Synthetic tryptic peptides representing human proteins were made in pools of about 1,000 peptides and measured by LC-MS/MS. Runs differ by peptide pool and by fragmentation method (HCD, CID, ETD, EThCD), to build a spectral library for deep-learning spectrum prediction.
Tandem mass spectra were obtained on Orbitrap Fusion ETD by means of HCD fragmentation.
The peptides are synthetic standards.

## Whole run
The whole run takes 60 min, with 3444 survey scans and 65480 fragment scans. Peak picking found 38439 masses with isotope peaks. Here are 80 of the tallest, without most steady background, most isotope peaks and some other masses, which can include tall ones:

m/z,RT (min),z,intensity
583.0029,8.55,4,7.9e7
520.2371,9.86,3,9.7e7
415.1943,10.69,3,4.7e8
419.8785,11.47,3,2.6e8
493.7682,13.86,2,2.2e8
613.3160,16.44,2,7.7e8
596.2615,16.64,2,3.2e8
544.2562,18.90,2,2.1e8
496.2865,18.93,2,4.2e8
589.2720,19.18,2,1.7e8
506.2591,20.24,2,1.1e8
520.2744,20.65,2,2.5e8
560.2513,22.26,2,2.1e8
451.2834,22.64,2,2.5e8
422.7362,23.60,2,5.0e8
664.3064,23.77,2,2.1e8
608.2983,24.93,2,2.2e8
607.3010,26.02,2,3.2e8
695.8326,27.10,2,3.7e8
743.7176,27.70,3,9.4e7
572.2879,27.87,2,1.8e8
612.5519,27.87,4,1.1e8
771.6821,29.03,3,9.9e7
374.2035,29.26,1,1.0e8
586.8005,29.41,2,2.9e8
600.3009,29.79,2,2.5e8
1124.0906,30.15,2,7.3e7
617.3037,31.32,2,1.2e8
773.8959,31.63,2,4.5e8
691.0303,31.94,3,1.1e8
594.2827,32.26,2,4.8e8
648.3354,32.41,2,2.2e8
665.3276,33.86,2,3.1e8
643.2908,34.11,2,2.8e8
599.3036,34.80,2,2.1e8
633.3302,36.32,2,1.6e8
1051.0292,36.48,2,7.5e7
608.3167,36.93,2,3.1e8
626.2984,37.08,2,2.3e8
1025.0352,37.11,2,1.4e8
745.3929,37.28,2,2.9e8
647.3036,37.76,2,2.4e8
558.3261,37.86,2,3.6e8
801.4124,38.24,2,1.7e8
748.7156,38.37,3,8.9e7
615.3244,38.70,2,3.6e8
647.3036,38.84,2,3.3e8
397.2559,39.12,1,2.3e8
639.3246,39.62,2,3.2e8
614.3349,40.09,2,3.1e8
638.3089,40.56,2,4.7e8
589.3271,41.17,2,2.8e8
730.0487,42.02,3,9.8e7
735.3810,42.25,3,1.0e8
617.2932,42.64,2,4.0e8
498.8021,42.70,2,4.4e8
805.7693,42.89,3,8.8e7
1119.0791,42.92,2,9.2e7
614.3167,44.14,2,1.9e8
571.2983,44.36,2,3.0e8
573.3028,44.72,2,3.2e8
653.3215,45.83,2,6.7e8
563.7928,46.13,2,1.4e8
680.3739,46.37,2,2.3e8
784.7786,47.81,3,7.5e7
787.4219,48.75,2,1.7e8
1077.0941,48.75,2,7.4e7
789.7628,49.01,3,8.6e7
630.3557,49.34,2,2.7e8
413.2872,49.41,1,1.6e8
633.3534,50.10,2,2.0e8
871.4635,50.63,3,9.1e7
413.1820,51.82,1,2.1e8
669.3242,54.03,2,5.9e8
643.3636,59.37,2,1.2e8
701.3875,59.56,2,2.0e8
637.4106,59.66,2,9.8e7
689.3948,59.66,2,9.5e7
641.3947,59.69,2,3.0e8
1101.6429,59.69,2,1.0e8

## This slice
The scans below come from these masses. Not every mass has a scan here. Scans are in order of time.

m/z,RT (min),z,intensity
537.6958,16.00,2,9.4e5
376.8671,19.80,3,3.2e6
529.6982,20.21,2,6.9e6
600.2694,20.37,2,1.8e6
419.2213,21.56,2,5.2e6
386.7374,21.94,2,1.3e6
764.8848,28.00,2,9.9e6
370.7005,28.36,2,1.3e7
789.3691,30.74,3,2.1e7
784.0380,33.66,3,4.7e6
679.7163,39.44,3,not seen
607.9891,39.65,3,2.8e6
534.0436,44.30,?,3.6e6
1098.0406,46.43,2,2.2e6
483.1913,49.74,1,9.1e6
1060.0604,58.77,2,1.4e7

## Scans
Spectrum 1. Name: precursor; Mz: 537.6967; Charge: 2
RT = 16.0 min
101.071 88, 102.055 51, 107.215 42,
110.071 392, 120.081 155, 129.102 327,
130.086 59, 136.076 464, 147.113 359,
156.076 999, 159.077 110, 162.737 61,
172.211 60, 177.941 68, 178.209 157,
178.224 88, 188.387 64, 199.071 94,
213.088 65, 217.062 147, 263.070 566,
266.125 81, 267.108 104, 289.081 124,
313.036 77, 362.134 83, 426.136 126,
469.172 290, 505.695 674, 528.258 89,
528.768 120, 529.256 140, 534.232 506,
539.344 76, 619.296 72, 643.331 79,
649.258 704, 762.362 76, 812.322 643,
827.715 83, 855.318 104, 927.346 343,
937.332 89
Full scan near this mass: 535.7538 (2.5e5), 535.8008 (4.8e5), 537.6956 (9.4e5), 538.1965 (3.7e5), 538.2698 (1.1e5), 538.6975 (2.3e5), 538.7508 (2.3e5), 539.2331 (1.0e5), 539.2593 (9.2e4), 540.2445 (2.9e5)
Peak labels: y1 (156.076), y5 (649.258), prec-CH4SO^2 (505.695), y6 (812.322), b2 (263.070), y4 (534.232), Imm-Y (136.076), Imm-H (110.071), y7 (927.346), b3 (426.136), y2-NH3 (267.108), b7-CH4SO (855.318), b2-CH4SO (199.071), Imm-Q (101.071), b3-CH4SO (362.134), y2-H2O (266.125)
Candidate peptides: {"M[Oxidation]DYDSYQH": "99%"}

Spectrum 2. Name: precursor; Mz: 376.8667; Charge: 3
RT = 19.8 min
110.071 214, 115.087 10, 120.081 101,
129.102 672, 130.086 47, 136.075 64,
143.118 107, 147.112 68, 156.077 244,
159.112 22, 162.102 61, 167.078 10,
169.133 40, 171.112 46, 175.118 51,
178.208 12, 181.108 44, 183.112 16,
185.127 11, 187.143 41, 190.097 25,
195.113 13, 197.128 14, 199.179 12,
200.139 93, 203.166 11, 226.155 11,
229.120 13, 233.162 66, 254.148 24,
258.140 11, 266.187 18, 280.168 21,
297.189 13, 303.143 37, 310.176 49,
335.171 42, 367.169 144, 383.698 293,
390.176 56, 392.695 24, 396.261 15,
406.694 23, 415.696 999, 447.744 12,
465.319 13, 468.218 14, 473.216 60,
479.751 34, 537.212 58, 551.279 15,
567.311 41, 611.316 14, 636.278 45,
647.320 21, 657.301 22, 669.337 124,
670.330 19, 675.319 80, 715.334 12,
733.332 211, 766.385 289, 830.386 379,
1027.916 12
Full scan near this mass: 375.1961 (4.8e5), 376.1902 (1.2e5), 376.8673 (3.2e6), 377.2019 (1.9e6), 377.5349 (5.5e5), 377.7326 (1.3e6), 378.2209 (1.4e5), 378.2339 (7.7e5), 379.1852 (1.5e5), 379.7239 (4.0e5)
Peak labels: y7^2 (415.696), y7 (830.386), y7-CH4SO^2 (383.698), y7-CH4SO (766.385), y1 (156.077), Imm-H (110.071), y6 (733.332), y6^2 (367.169), y6-CH4SO (669.337), a2 (143.118), Imm-F (120.081), int. AK (200.139), int. PPVM[Oxidation]SF (675.319), y4-CH4SO (473.216), y4 (537.212), y3 (390.176), b2 (171.112), y5 (636.278), y6-CH4SO^2 (335.171), int. PV-CO (169.133), y2 (303.143), y7-H2O^2 (406.694), y6-CH4SO isotope (670.330), b4 (396.261), int. PV (197.128), int. PP (195.113), int. AKP (297.189), int. KP (226.155)
Candidate peptides: {"VAKPPVM[Oxidation]SFH": "99%"}

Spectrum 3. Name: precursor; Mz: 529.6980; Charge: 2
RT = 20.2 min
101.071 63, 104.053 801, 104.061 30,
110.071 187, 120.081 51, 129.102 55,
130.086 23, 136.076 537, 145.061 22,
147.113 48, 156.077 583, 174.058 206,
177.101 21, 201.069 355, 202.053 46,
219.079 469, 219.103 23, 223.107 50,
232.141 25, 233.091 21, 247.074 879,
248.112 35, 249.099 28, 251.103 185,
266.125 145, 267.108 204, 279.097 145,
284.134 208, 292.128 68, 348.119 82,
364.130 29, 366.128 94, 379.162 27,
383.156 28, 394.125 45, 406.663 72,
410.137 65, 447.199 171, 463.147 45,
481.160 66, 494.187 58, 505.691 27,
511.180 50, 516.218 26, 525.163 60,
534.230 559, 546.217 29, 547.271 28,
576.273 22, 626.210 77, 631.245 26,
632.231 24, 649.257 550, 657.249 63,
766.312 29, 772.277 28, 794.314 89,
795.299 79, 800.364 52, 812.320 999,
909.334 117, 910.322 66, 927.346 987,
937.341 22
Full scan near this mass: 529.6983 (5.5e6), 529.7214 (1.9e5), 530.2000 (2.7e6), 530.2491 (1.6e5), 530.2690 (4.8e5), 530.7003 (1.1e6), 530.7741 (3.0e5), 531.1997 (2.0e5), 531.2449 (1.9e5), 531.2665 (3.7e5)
Against scan 1, this peptide measures about 16.00 Da lighter. The peaks in common include scan 1's y1, y4, y5, y6 and y7. Shifted by that mass: scan 1's b2 to 247.074, b3 to 410.137.
Peak labels: y6 (812.320), y7 (927.346), b2 (247.074), Imm-M (104.053), y1 (156.077), y4 (534.230), y5 (649.257), Imm-Y (136.076), a2 (219.079), y2 (284.134), y2-NH3 (267.108), Imm-H (110.071), int. SY (251.103), y3 (447.199), int. DY (279.097), y2-H2O (266.125), y7-H2O (909.334), int. YDS (366.128), y6-H2O (794.314), int. YDS-H2O (348.119), y6-NH3 (795.299), y6^2 (406.663), int. YQ (292.128), y7-NH3 (910.322), int. DYDS (481.160), b3 (410.137), Imm-Q (101.071), b4 (525.163), int. DSYQ (494.187), int. SY-CO (223.107), int. DYD (394.125), int. SYQ (379.162), y4-H2O (516.218), y5-H2O (631.245), y5-NH3 (632.231), int. SY-H2O (233.091)
Candidate peptides: {"MDYDSYQH": "99%"}

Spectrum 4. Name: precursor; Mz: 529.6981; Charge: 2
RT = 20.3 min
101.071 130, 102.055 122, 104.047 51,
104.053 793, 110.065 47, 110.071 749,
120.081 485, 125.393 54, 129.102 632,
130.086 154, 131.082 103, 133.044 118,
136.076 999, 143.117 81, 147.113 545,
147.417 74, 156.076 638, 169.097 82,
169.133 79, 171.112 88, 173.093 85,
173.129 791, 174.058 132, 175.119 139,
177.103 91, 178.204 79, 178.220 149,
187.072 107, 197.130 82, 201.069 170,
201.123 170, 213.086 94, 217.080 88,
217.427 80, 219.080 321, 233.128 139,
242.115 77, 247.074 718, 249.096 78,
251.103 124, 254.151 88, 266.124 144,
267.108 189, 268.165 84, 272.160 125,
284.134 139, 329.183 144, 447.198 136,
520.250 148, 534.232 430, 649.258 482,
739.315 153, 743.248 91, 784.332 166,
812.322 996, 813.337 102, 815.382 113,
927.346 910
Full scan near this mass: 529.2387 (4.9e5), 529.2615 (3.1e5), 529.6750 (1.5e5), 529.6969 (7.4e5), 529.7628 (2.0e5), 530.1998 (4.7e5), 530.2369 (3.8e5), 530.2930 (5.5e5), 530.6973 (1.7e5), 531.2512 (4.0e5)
Same precursor as scan 3 and at about the same time. Recurring here: scan 3's b2, y1, y2, y3, y4, y5, y6 and y7.
Peak labels: Imm-Y (136.076), y6 (812.322), y7 (927.346), Imm-M (104.053), Imm-H (110.071), b2 (247.074), y1 (156.076), y5 (649.258), y4 (534.232), a2 (219.080), y2-NH3 (267.108), y2-H2O (266.124), y2 (284.134), y3 (447.198), Imm-Q (101.071), int. SY (251.103), y6 isotope (813.337)
Candidate peptides: {"MDYDSYQH": "99%"}

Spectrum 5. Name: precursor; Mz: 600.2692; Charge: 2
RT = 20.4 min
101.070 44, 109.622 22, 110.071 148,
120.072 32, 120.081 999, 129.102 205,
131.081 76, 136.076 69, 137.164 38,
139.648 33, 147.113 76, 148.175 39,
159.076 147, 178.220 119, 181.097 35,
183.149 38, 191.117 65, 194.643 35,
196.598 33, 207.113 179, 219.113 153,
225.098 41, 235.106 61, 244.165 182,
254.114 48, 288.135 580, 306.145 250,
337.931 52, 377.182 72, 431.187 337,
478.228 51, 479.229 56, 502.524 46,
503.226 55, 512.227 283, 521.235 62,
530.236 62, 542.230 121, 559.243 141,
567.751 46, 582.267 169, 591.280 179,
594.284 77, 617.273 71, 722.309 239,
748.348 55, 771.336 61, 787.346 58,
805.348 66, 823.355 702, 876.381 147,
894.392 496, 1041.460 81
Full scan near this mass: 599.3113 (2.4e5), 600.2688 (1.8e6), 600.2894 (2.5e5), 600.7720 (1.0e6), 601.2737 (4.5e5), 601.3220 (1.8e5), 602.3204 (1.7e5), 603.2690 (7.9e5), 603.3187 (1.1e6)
Peak labels: Imm-F (120.081), y7 (823.355), b3-H2O (288.135), y8 (894.392), y4 (431.187), y9-H2O^2 (512.227), b3 (306.145), y6 (722.309), int. SF-CO (207.113), int. FA (219.113), Imm-H (110.071), y8-H2O (876.381), b2 (159.076), y5 (559.243), y9 (1041.460), a2 (131.081), b4 (377.182), Imm-Y (136.076), y7-H2O (805.348), int. FA-CO (191.117), y9^2 (521.235), int. TYQH (530.236), int. SF (235.106), b5 (478.228), Imm-Q (101.070), int. HS (225.098)
Candidate peptides: {"ASFATYQHSTS": "99%"}

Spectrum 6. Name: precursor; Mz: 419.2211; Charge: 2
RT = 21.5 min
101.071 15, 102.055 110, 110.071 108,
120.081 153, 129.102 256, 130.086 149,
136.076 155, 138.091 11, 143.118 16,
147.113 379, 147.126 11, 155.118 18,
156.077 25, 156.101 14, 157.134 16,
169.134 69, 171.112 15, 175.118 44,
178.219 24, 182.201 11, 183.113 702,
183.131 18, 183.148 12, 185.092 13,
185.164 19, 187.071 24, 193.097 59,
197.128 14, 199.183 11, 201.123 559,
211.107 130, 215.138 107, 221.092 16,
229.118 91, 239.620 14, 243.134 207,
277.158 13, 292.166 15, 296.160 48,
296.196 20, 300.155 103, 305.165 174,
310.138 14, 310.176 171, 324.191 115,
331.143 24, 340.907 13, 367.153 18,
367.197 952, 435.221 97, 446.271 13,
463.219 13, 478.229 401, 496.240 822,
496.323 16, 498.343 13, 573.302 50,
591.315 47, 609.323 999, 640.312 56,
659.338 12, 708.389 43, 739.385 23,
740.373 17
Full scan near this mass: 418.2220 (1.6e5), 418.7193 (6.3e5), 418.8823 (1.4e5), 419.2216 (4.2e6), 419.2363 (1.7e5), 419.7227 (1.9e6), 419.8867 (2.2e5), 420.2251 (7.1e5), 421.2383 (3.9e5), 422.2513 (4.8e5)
Peak labels: y5 (609.323), y3 (367.197), y4 (496.240), a2 (201.123), y4-H2O (478.229), y1 (147.113), y1-H2O (129.102), int. LE (243.134), y5^2 (305.165), y2 (310.176), Imm-Y (136.076), y1-NH3 (130.086), b2-H2O (211.107), b3-H2O (324.191), a1 (102.055), int. LE-CO (215.138), int. LEG (300.155), b2 (229.118), int. GY-CO (193.097), y5-H2O^2 (296.160), y5-H2O (591.315), y6 (708.389), int. EG (187.071), int. GY (221.092), y2-H2O (292.166), y4-H2O^2 (239.620), int. LEGY (463.219)
Candidate peptides: {"EVLEGYK": "99%"}

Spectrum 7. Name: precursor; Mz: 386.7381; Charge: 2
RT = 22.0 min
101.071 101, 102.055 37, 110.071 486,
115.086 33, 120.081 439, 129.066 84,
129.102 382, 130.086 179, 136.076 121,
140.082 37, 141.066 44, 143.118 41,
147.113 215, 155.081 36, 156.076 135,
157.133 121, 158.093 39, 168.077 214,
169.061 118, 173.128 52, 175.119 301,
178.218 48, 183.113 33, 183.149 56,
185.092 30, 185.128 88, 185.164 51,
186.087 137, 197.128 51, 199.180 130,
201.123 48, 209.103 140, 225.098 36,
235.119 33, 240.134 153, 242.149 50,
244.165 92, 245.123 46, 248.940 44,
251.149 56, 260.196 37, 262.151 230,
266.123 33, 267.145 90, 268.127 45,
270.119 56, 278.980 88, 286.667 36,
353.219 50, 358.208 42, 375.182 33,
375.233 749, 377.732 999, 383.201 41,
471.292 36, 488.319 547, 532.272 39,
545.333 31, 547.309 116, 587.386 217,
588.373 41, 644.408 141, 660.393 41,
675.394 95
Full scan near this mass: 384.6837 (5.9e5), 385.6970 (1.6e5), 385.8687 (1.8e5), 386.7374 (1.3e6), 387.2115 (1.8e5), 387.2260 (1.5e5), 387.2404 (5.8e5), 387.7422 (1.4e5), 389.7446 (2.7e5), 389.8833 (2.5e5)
Peak labels: prec-H2O^2 (377.732), y3 (375.233), y4 (488.319), y1 (175.119), y2 (262.151), y5 (587.386), b2-H2O (168.077), y6 (644.408), b2 (186.087), b2-NH3 (169.061), a1 (101.071), b3-H2O (267.145), int. LS-CO (173.128), int. LS (201.123), y2-NH3 (245.123), b3-NH3 (268.127), y3-NH3 (358.208), a2 (158.093), y4-NH3 (471.292), int. LS-H2O (183.113)
Candidate peptides: {"QGVILSR": "99%"}

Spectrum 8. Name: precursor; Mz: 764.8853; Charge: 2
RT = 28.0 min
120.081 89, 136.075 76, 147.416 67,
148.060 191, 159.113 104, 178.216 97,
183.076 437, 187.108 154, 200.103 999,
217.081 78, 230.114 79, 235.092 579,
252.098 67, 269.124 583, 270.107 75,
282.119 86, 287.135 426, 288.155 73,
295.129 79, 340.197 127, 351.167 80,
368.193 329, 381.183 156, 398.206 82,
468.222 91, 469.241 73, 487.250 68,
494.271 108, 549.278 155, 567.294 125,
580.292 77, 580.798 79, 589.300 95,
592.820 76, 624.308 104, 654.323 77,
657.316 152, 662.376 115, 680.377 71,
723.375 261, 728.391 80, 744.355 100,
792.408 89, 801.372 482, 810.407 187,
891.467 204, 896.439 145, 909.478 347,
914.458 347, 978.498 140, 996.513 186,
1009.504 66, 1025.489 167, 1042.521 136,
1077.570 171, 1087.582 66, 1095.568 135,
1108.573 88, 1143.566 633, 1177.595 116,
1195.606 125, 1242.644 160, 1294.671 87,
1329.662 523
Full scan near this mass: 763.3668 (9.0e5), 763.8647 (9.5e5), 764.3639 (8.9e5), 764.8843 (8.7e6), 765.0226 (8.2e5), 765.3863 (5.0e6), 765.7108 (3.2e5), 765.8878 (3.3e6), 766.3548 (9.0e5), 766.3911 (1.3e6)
Peak labels: b2 (200.103), y11 (1143.566), b3-H2O (269.124), y2 (235.092), y13 (1329.662), y8 (801.372), b2-NH3 (183.076), b3 (287.135), y9 (914.458), b4-H2O (368.193), y1 (148.060), y10-NH3 (1025.489), int. GSHV (381.183), int. SV (187.108), y6 (657.316), y9-H2O (896.439), y10 (1042.521), b12 (1195.606), b12-H2O (1177.595), int. SV-CO (159.113), y7 (744.355), b12-H2O^2 (589.300), b11 (1108.573), b13 (1294.671), int. GSH (282.119), b7 (728.391), int. TQ (230.114), y2-H2O (217.081), b3-NH3 (270.107), int. SVT (288.155), b5-H2O (469.241), b5 (487.250), b10 (1009.504)
Candidate peptides: {"AQSVTQLGSHVSVSE": "99%"}

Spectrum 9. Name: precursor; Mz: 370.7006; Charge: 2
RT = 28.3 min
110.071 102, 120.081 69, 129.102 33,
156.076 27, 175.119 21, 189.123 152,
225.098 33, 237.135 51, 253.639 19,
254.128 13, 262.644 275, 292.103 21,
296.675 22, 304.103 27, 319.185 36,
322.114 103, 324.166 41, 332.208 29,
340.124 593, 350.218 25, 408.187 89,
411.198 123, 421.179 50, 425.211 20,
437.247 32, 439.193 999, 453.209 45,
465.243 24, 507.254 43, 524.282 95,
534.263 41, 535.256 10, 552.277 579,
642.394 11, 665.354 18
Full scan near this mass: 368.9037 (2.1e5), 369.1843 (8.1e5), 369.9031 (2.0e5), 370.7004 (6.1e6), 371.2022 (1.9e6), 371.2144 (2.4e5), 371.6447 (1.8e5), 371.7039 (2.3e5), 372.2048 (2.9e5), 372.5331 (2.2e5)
Peak labels: b4 (439.193), b3 (340.124), b5 (552.277), y2 (189.123), a4 (411.198), b3-H2O (322.114), Imm-H (110.071), a5 (524.282), int. HV (237.135), b4-H2O (421.179), int. SHV (324.166), b5-H2O (534.263), int. SH (225.098), int. SHVL (437.247), int. HVL (350.218), b6 (665.354)
Candidate peptides: {"DSHVLLG": "85%", "HVSDIIG": "5%"}

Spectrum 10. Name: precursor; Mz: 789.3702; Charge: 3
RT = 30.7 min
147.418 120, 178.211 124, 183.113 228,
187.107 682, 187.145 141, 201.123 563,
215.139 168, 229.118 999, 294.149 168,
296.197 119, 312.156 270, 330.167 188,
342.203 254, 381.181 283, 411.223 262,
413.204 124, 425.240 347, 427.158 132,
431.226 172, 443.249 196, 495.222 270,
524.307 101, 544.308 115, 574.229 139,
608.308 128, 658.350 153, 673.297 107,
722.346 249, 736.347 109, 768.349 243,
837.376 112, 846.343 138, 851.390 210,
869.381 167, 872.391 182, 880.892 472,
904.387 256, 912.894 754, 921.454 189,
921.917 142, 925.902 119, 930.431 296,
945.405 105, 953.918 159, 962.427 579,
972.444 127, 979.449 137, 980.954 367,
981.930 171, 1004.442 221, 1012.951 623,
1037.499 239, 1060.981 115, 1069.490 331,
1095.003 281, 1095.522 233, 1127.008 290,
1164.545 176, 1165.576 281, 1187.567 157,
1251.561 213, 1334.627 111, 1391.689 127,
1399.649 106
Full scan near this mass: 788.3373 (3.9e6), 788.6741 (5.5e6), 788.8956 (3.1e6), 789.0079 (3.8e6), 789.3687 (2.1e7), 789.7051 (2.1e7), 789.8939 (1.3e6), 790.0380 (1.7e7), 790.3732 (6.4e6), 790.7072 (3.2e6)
Peak labels: b2 (229.118), y16^2 (912.894), int. VS (187.107), y18^2 (1012.951), y17^2 (962.427), a2 (201.123), y16-CH4SO^2 (880.892), y18-CH4SO^2 (980.954), b4-H2O (425.240), y19^2 (1069.490), y17-CH4SO^2 (930.431), y20^2 (1127.008), y3 (381.181), y20-CH4SO^2 (1095.003), int. DLT-H2O (312.156), y4 (495.222), y16-NH3^2 (904.387), b3 (342.203), y6 (722.346), y13^2 (768.349), y19-CH4SO^2 (1037.499), y20-CH4SO^2 isotope (1095.522), y18-NH3^2 (1004.442), y11 (1251.561), y7 (851.390), b4 (443.249), int. DLT (330.167), y4-CH4SO (431.226), int. LT (215.139), y2 (294.149), y15^2 (869.381), y17-NH3^2 (953.918), y11-CH4SO (1187.567), y6-CH4SO (658.350), int. LT-CO (187.145), y8 (979.449), int. SSDH (427.158), y5 (608.308), y19-NH3^2 (1060.981), y5-CH4SO (544.308), y15-CH4SO^2 (837.376), y12-CH4SO (1334.627), y13-CH4SO^2 (736.347), b5-H2O (524.307)
Candidate peptides: {"IDLTVSSDHFSGQQENLNSM[Oxidation]K": "99%"}

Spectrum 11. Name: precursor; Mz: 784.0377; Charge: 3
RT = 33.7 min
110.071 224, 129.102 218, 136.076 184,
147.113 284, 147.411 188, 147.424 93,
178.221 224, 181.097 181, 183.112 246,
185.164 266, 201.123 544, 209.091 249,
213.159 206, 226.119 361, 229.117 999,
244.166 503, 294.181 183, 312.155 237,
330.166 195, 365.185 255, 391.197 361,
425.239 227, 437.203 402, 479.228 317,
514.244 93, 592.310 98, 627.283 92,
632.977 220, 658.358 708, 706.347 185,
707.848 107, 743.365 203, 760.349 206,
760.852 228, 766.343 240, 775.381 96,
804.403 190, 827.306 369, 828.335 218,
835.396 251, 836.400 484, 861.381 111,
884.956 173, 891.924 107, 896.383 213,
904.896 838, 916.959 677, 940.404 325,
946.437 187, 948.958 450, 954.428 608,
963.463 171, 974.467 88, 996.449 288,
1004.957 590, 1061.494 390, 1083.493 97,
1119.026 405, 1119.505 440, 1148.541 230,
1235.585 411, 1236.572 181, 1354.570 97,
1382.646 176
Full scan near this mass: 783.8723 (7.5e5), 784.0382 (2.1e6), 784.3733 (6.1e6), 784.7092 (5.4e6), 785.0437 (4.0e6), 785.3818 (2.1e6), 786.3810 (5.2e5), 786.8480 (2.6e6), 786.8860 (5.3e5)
Relative to scan 10, this peptide measures about 16.00 Da lighter. The peaks in common include scan 10's b2. Moved by the same mass: that scan's y3 to 365.185, y4 to 479.228, y5 to 592.310, y6 to 706.347, y7 to 835.396.
Peak labels: b2 (229.117), y16^2 (904.896), y17^2 (954.428), y18^2 (1004.957), a2 (201.123), y11 (1235.585), y20^2 (1119.026), y19^2 (1061.494), y4 (479.228), y18-NH3^2 (996.449), y1 (147.113), y3 (365.185), y7 (835.396), int. DLT-H2O (312.155), y10 (1148.541), y13^2 isotope (760.852), b4-H2O (425.239), Imm-H (110.071), y1-H2O (129.102), y16-NH3^2 (896.383), y13^2 (760.349), int. DLT (330.166), y8-NH3 (946.437), y6 (706.347), y11 isotope (1236.572), y12 (1382.646), y8 (963.463), y15^2 (861.381), y5 (592.310)
Candidate peptides: {"IDLTVSSDHFSGQQENLNSMK": "99%"}

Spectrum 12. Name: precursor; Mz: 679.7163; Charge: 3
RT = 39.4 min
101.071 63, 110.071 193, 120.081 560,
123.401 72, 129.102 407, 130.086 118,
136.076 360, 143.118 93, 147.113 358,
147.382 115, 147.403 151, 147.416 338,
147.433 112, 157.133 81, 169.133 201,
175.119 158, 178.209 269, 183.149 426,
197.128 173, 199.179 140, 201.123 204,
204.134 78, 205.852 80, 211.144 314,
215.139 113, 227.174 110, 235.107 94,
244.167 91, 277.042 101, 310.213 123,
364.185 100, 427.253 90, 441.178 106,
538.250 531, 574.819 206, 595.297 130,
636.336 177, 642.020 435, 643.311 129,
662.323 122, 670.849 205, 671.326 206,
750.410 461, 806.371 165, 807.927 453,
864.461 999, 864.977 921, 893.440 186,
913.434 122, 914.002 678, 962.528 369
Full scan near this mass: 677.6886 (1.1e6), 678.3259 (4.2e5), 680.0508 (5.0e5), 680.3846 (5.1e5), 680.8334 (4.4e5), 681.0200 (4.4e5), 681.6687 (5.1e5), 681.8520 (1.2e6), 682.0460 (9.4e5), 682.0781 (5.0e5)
Peak labels: no assignments
Candidate peptides: unassigned

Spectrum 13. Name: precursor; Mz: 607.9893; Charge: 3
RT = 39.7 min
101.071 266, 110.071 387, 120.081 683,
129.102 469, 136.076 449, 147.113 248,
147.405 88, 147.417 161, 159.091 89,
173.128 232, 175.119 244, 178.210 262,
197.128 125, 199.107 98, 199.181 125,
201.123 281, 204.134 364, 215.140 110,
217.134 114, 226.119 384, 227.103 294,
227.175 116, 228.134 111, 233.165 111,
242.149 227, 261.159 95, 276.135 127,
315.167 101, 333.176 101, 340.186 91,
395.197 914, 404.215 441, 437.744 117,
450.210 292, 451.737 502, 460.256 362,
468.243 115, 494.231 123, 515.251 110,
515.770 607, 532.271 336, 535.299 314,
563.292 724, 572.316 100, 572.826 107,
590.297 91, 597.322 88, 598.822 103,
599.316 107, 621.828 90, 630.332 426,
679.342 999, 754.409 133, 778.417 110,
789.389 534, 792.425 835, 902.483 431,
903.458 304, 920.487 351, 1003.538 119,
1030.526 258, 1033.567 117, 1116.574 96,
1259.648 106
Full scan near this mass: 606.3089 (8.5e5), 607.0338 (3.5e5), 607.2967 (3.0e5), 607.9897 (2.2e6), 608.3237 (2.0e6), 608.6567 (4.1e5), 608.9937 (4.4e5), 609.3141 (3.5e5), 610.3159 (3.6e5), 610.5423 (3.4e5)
Peak labels: y6 (679.342), b7^2 (395.197), y7 (792.425), b5 (563.292), Imm-F (120.081), b9^2 (515.770), b7 (789.389), b8^2 (451.737), y1-H2O (129.102), y4 (404.215), b8 (902.483), y11^2 (630.332), Imm-H (110.071), b2 (226.119), y2 (204.134), int. LFQA (460.256), y8 (920.487), y5 (532.271), a5 (535.299), y8-NH3 (903.458), int. PE (227.103), b4 (450.210), Imm-Q (101.071), b9 (1030.526), y1 (147.113), int. LQ (242.149), int. FQ (276.135), y9 (1033.567), int. PELQ (468.243), int. LF-CO (233.165), y5-NH3 (515.251), b10^2 isotope (572.826), y11 (1259.648), y3-H2O (315.167), y3 (333.176), b10^2 (572.316), int. PE-CO (199.107), int. LF (261.159), int. LPE (340.186), y11-NH3^2 (621.828)
Candidate peptides: {"PQSHLPELQLFQAEGK": "99%"}

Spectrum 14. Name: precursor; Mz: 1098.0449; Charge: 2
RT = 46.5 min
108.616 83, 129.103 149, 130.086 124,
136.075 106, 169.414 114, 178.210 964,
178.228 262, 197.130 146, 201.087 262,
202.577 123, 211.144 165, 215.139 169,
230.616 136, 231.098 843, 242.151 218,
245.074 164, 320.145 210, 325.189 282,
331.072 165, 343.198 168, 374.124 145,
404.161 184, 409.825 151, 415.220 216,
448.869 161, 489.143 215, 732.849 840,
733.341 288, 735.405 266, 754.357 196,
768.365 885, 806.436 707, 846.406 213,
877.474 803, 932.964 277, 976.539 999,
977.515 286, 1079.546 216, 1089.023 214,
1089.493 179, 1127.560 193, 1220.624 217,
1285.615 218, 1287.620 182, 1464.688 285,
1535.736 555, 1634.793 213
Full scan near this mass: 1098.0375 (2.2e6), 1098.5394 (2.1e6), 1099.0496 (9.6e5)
Peak labels: b9 (976.539), b14^2 (768.365), int. TE (231.098), b13^2 (732.849), b8 (877.474), b7 (806.436), b14 (1535.736), b13^2 isotope (733.341), b13 (1464.688), b6 (735.405), y2-H2O (201.087), int. AAV (242.151), b11 (1220.624), y4-H2O (415.220), int. DEED (489.143), prec-H2O^2 (1089.023), y9 (846.406), b15 (1634.793), y3 (320.145), int. LT (215.139), int. GALT (343.198), int. DE (245.074), int. LT-H2O (197.130), int. DEE (374.124)
Candidate peptides: {"LLLEHEAAVDEEDAVGALTEA": "99%"}

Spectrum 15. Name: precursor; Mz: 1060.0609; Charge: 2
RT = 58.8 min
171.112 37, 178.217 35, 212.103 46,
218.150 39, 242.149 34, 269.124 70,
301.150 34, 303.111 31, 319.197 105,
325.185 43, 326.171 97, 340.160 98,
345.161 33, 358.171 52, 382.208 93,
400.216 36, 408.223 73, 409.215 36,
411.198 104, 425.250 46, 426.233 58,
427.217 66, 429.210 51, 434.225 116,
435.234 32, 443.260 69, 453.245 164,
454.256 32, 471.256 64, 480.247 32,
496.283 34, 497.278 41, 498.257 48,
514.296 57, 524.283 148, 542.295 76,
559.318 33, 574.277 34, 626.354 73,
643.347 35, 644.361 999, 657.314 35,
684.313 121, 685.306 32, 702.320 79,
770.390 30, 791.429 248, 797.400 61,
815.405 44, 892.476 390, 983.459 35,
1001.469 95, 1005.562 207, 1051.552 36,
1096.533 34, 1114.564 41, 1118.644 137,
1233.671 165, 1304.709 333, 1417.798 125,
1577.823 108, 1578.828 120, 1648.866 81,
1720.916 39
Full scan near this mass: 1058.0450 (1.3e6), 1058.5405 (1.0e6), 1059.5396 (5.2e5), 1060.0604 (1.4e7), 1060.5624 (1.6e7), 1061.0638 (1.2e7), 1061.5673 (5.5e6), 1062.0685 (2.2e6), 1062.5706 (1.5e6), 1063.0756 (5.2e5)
Peak labels: y6 (644.361), y8 (892.476), y12 (1304.709), y7 (791.429), y9 (1005.562), y11 (1233.671), b6-H2O (453.245), b7-H2O (524.283), y10 (1118.644), y13 (1417.798), b8-H2O (684.313), y14 isotope (1578.828), y4 (434.225), y14 (1577.823), y3 (319.197), int. PLD (326.171), b11 (1001.469), b5-H2O (382.208), y15 (1648.866), b8 (702.320), b7 (542.295), y6-H2O (626.354), a6 (443.260), int. PLDT (427.217), b6 (471.256), b9-H2O (797.400), a7 (514.296), int. PLDTA (498.257), b9 (815.405), b12 (1114.564), y2 (218.150), b2 (171.112), b5 (400.216), prec-NH3^2 (1051.552), b11-H2O (983.459), b3 (242.149), int. AGTA (301.150), int. AC[Carbamidomethyl]I (345.161), b6-H2O isotope (454.256), b8-H2O isotope (685.306), y4 isotope (435.234), int. AAC[Carbamidomethyl] (303.111)
Candidate peptides: {"LGAGTAAC[Carbamidomethyl]IADLITFPLDTAK": "99%"}

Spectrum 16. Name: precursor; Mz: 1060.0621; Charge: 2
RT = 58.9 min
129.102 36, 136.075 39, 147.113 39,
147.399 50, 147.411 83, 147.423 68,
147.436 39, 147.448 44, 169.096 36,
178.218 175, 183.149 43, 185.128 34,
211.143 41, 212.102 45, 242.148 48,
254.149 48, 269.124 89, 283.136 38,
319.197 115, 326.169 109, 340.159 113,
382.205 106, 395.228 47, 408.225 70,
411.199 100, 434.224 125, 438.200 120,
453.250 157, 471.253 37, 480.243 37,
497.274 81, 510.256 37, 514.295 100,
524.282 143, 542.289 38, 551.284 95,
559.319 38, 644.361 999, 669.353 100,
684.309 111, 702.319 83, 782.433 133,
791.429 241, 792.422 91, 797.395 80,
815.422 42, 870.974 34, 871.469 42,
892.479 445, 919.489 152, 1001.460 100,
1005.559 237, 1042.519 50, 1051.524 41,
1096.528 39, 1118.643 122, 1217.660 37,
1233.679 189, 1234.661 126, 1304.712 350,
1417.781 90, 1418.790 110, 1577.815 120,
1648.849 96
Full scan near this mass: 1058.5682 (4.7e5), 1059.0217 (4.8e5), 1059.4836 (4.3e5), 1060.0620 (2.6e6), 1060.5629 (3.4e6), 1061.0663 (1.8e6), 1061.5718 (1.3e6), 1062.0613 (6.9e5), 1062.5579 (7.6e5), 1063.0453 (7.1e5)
The same precursor as scan 15 and at about the same time. Recurring here: that scan's y8, y9, y10, y11, y12, y13, y14 and y15.
Peak labels: y6 (644.361), y8 (892.479), y12 (1304.712), y7 (791.429), y9 (1005.559), y11 (1233.679), b6-H2O (453.250), b7-H2O (524.282), y4 (434.224), y10 (1118.643), y14 (1577.815), y3 (319.197), b8-H2O (684.309), y13 isotope (1418.790), int. PLD (326.169), b5-H2O (382.205), b11 (1001.460), a7 (514.295), y15 (1648.849), y7 isotope (792.422), y13 (1417.781), b8 (702.319), b9-H2O (797.395), b3 (242.148), int. PL-CO (183.149), b9 (815.422), prec-NH3^2 (1051.524), int. PL (211.143), y1 (147.113), b12-H2O (1096.528), b7 (542.289), b6 (471.253), y1-H2O (129.102), int. IA (185.128)
Candidate peptides: {"LGAGTAAC[Carbamidomethyl]IADLITFPLDTAK": "99%"}

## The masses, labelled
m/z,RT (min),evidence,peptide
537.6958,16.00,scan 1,M[Oxidation]DYDSYQH
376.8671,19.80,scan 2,VAKPPVM[Oxidation]SFH
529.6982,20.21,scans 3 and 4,MDYDSYQH
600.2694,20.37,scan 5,ASFATYQHSTS
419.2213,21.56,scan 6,EVLEGYK
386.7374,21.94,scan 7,QGVILSR
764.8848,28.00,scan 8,AQSVTQLGSHVSVSE
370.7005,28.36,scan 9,DSHVLLG
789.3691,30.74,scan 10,IDLTVSSDHFSGQQENLNSM[Oxidation]K
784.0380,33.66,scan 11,IDLTVSSDHFSGQQENLNSMK
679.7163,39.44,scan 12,unassigned
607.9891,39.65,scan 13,PQSHLPELQLFQAEGK
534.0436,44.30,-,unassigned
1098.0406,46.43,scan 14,LLLEHEAAVDEEDAVGALTEA
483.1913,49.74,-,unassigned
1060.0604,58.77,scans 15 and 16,LGAGTAAC[Carbamidomethyl]IADLITFPLDTAK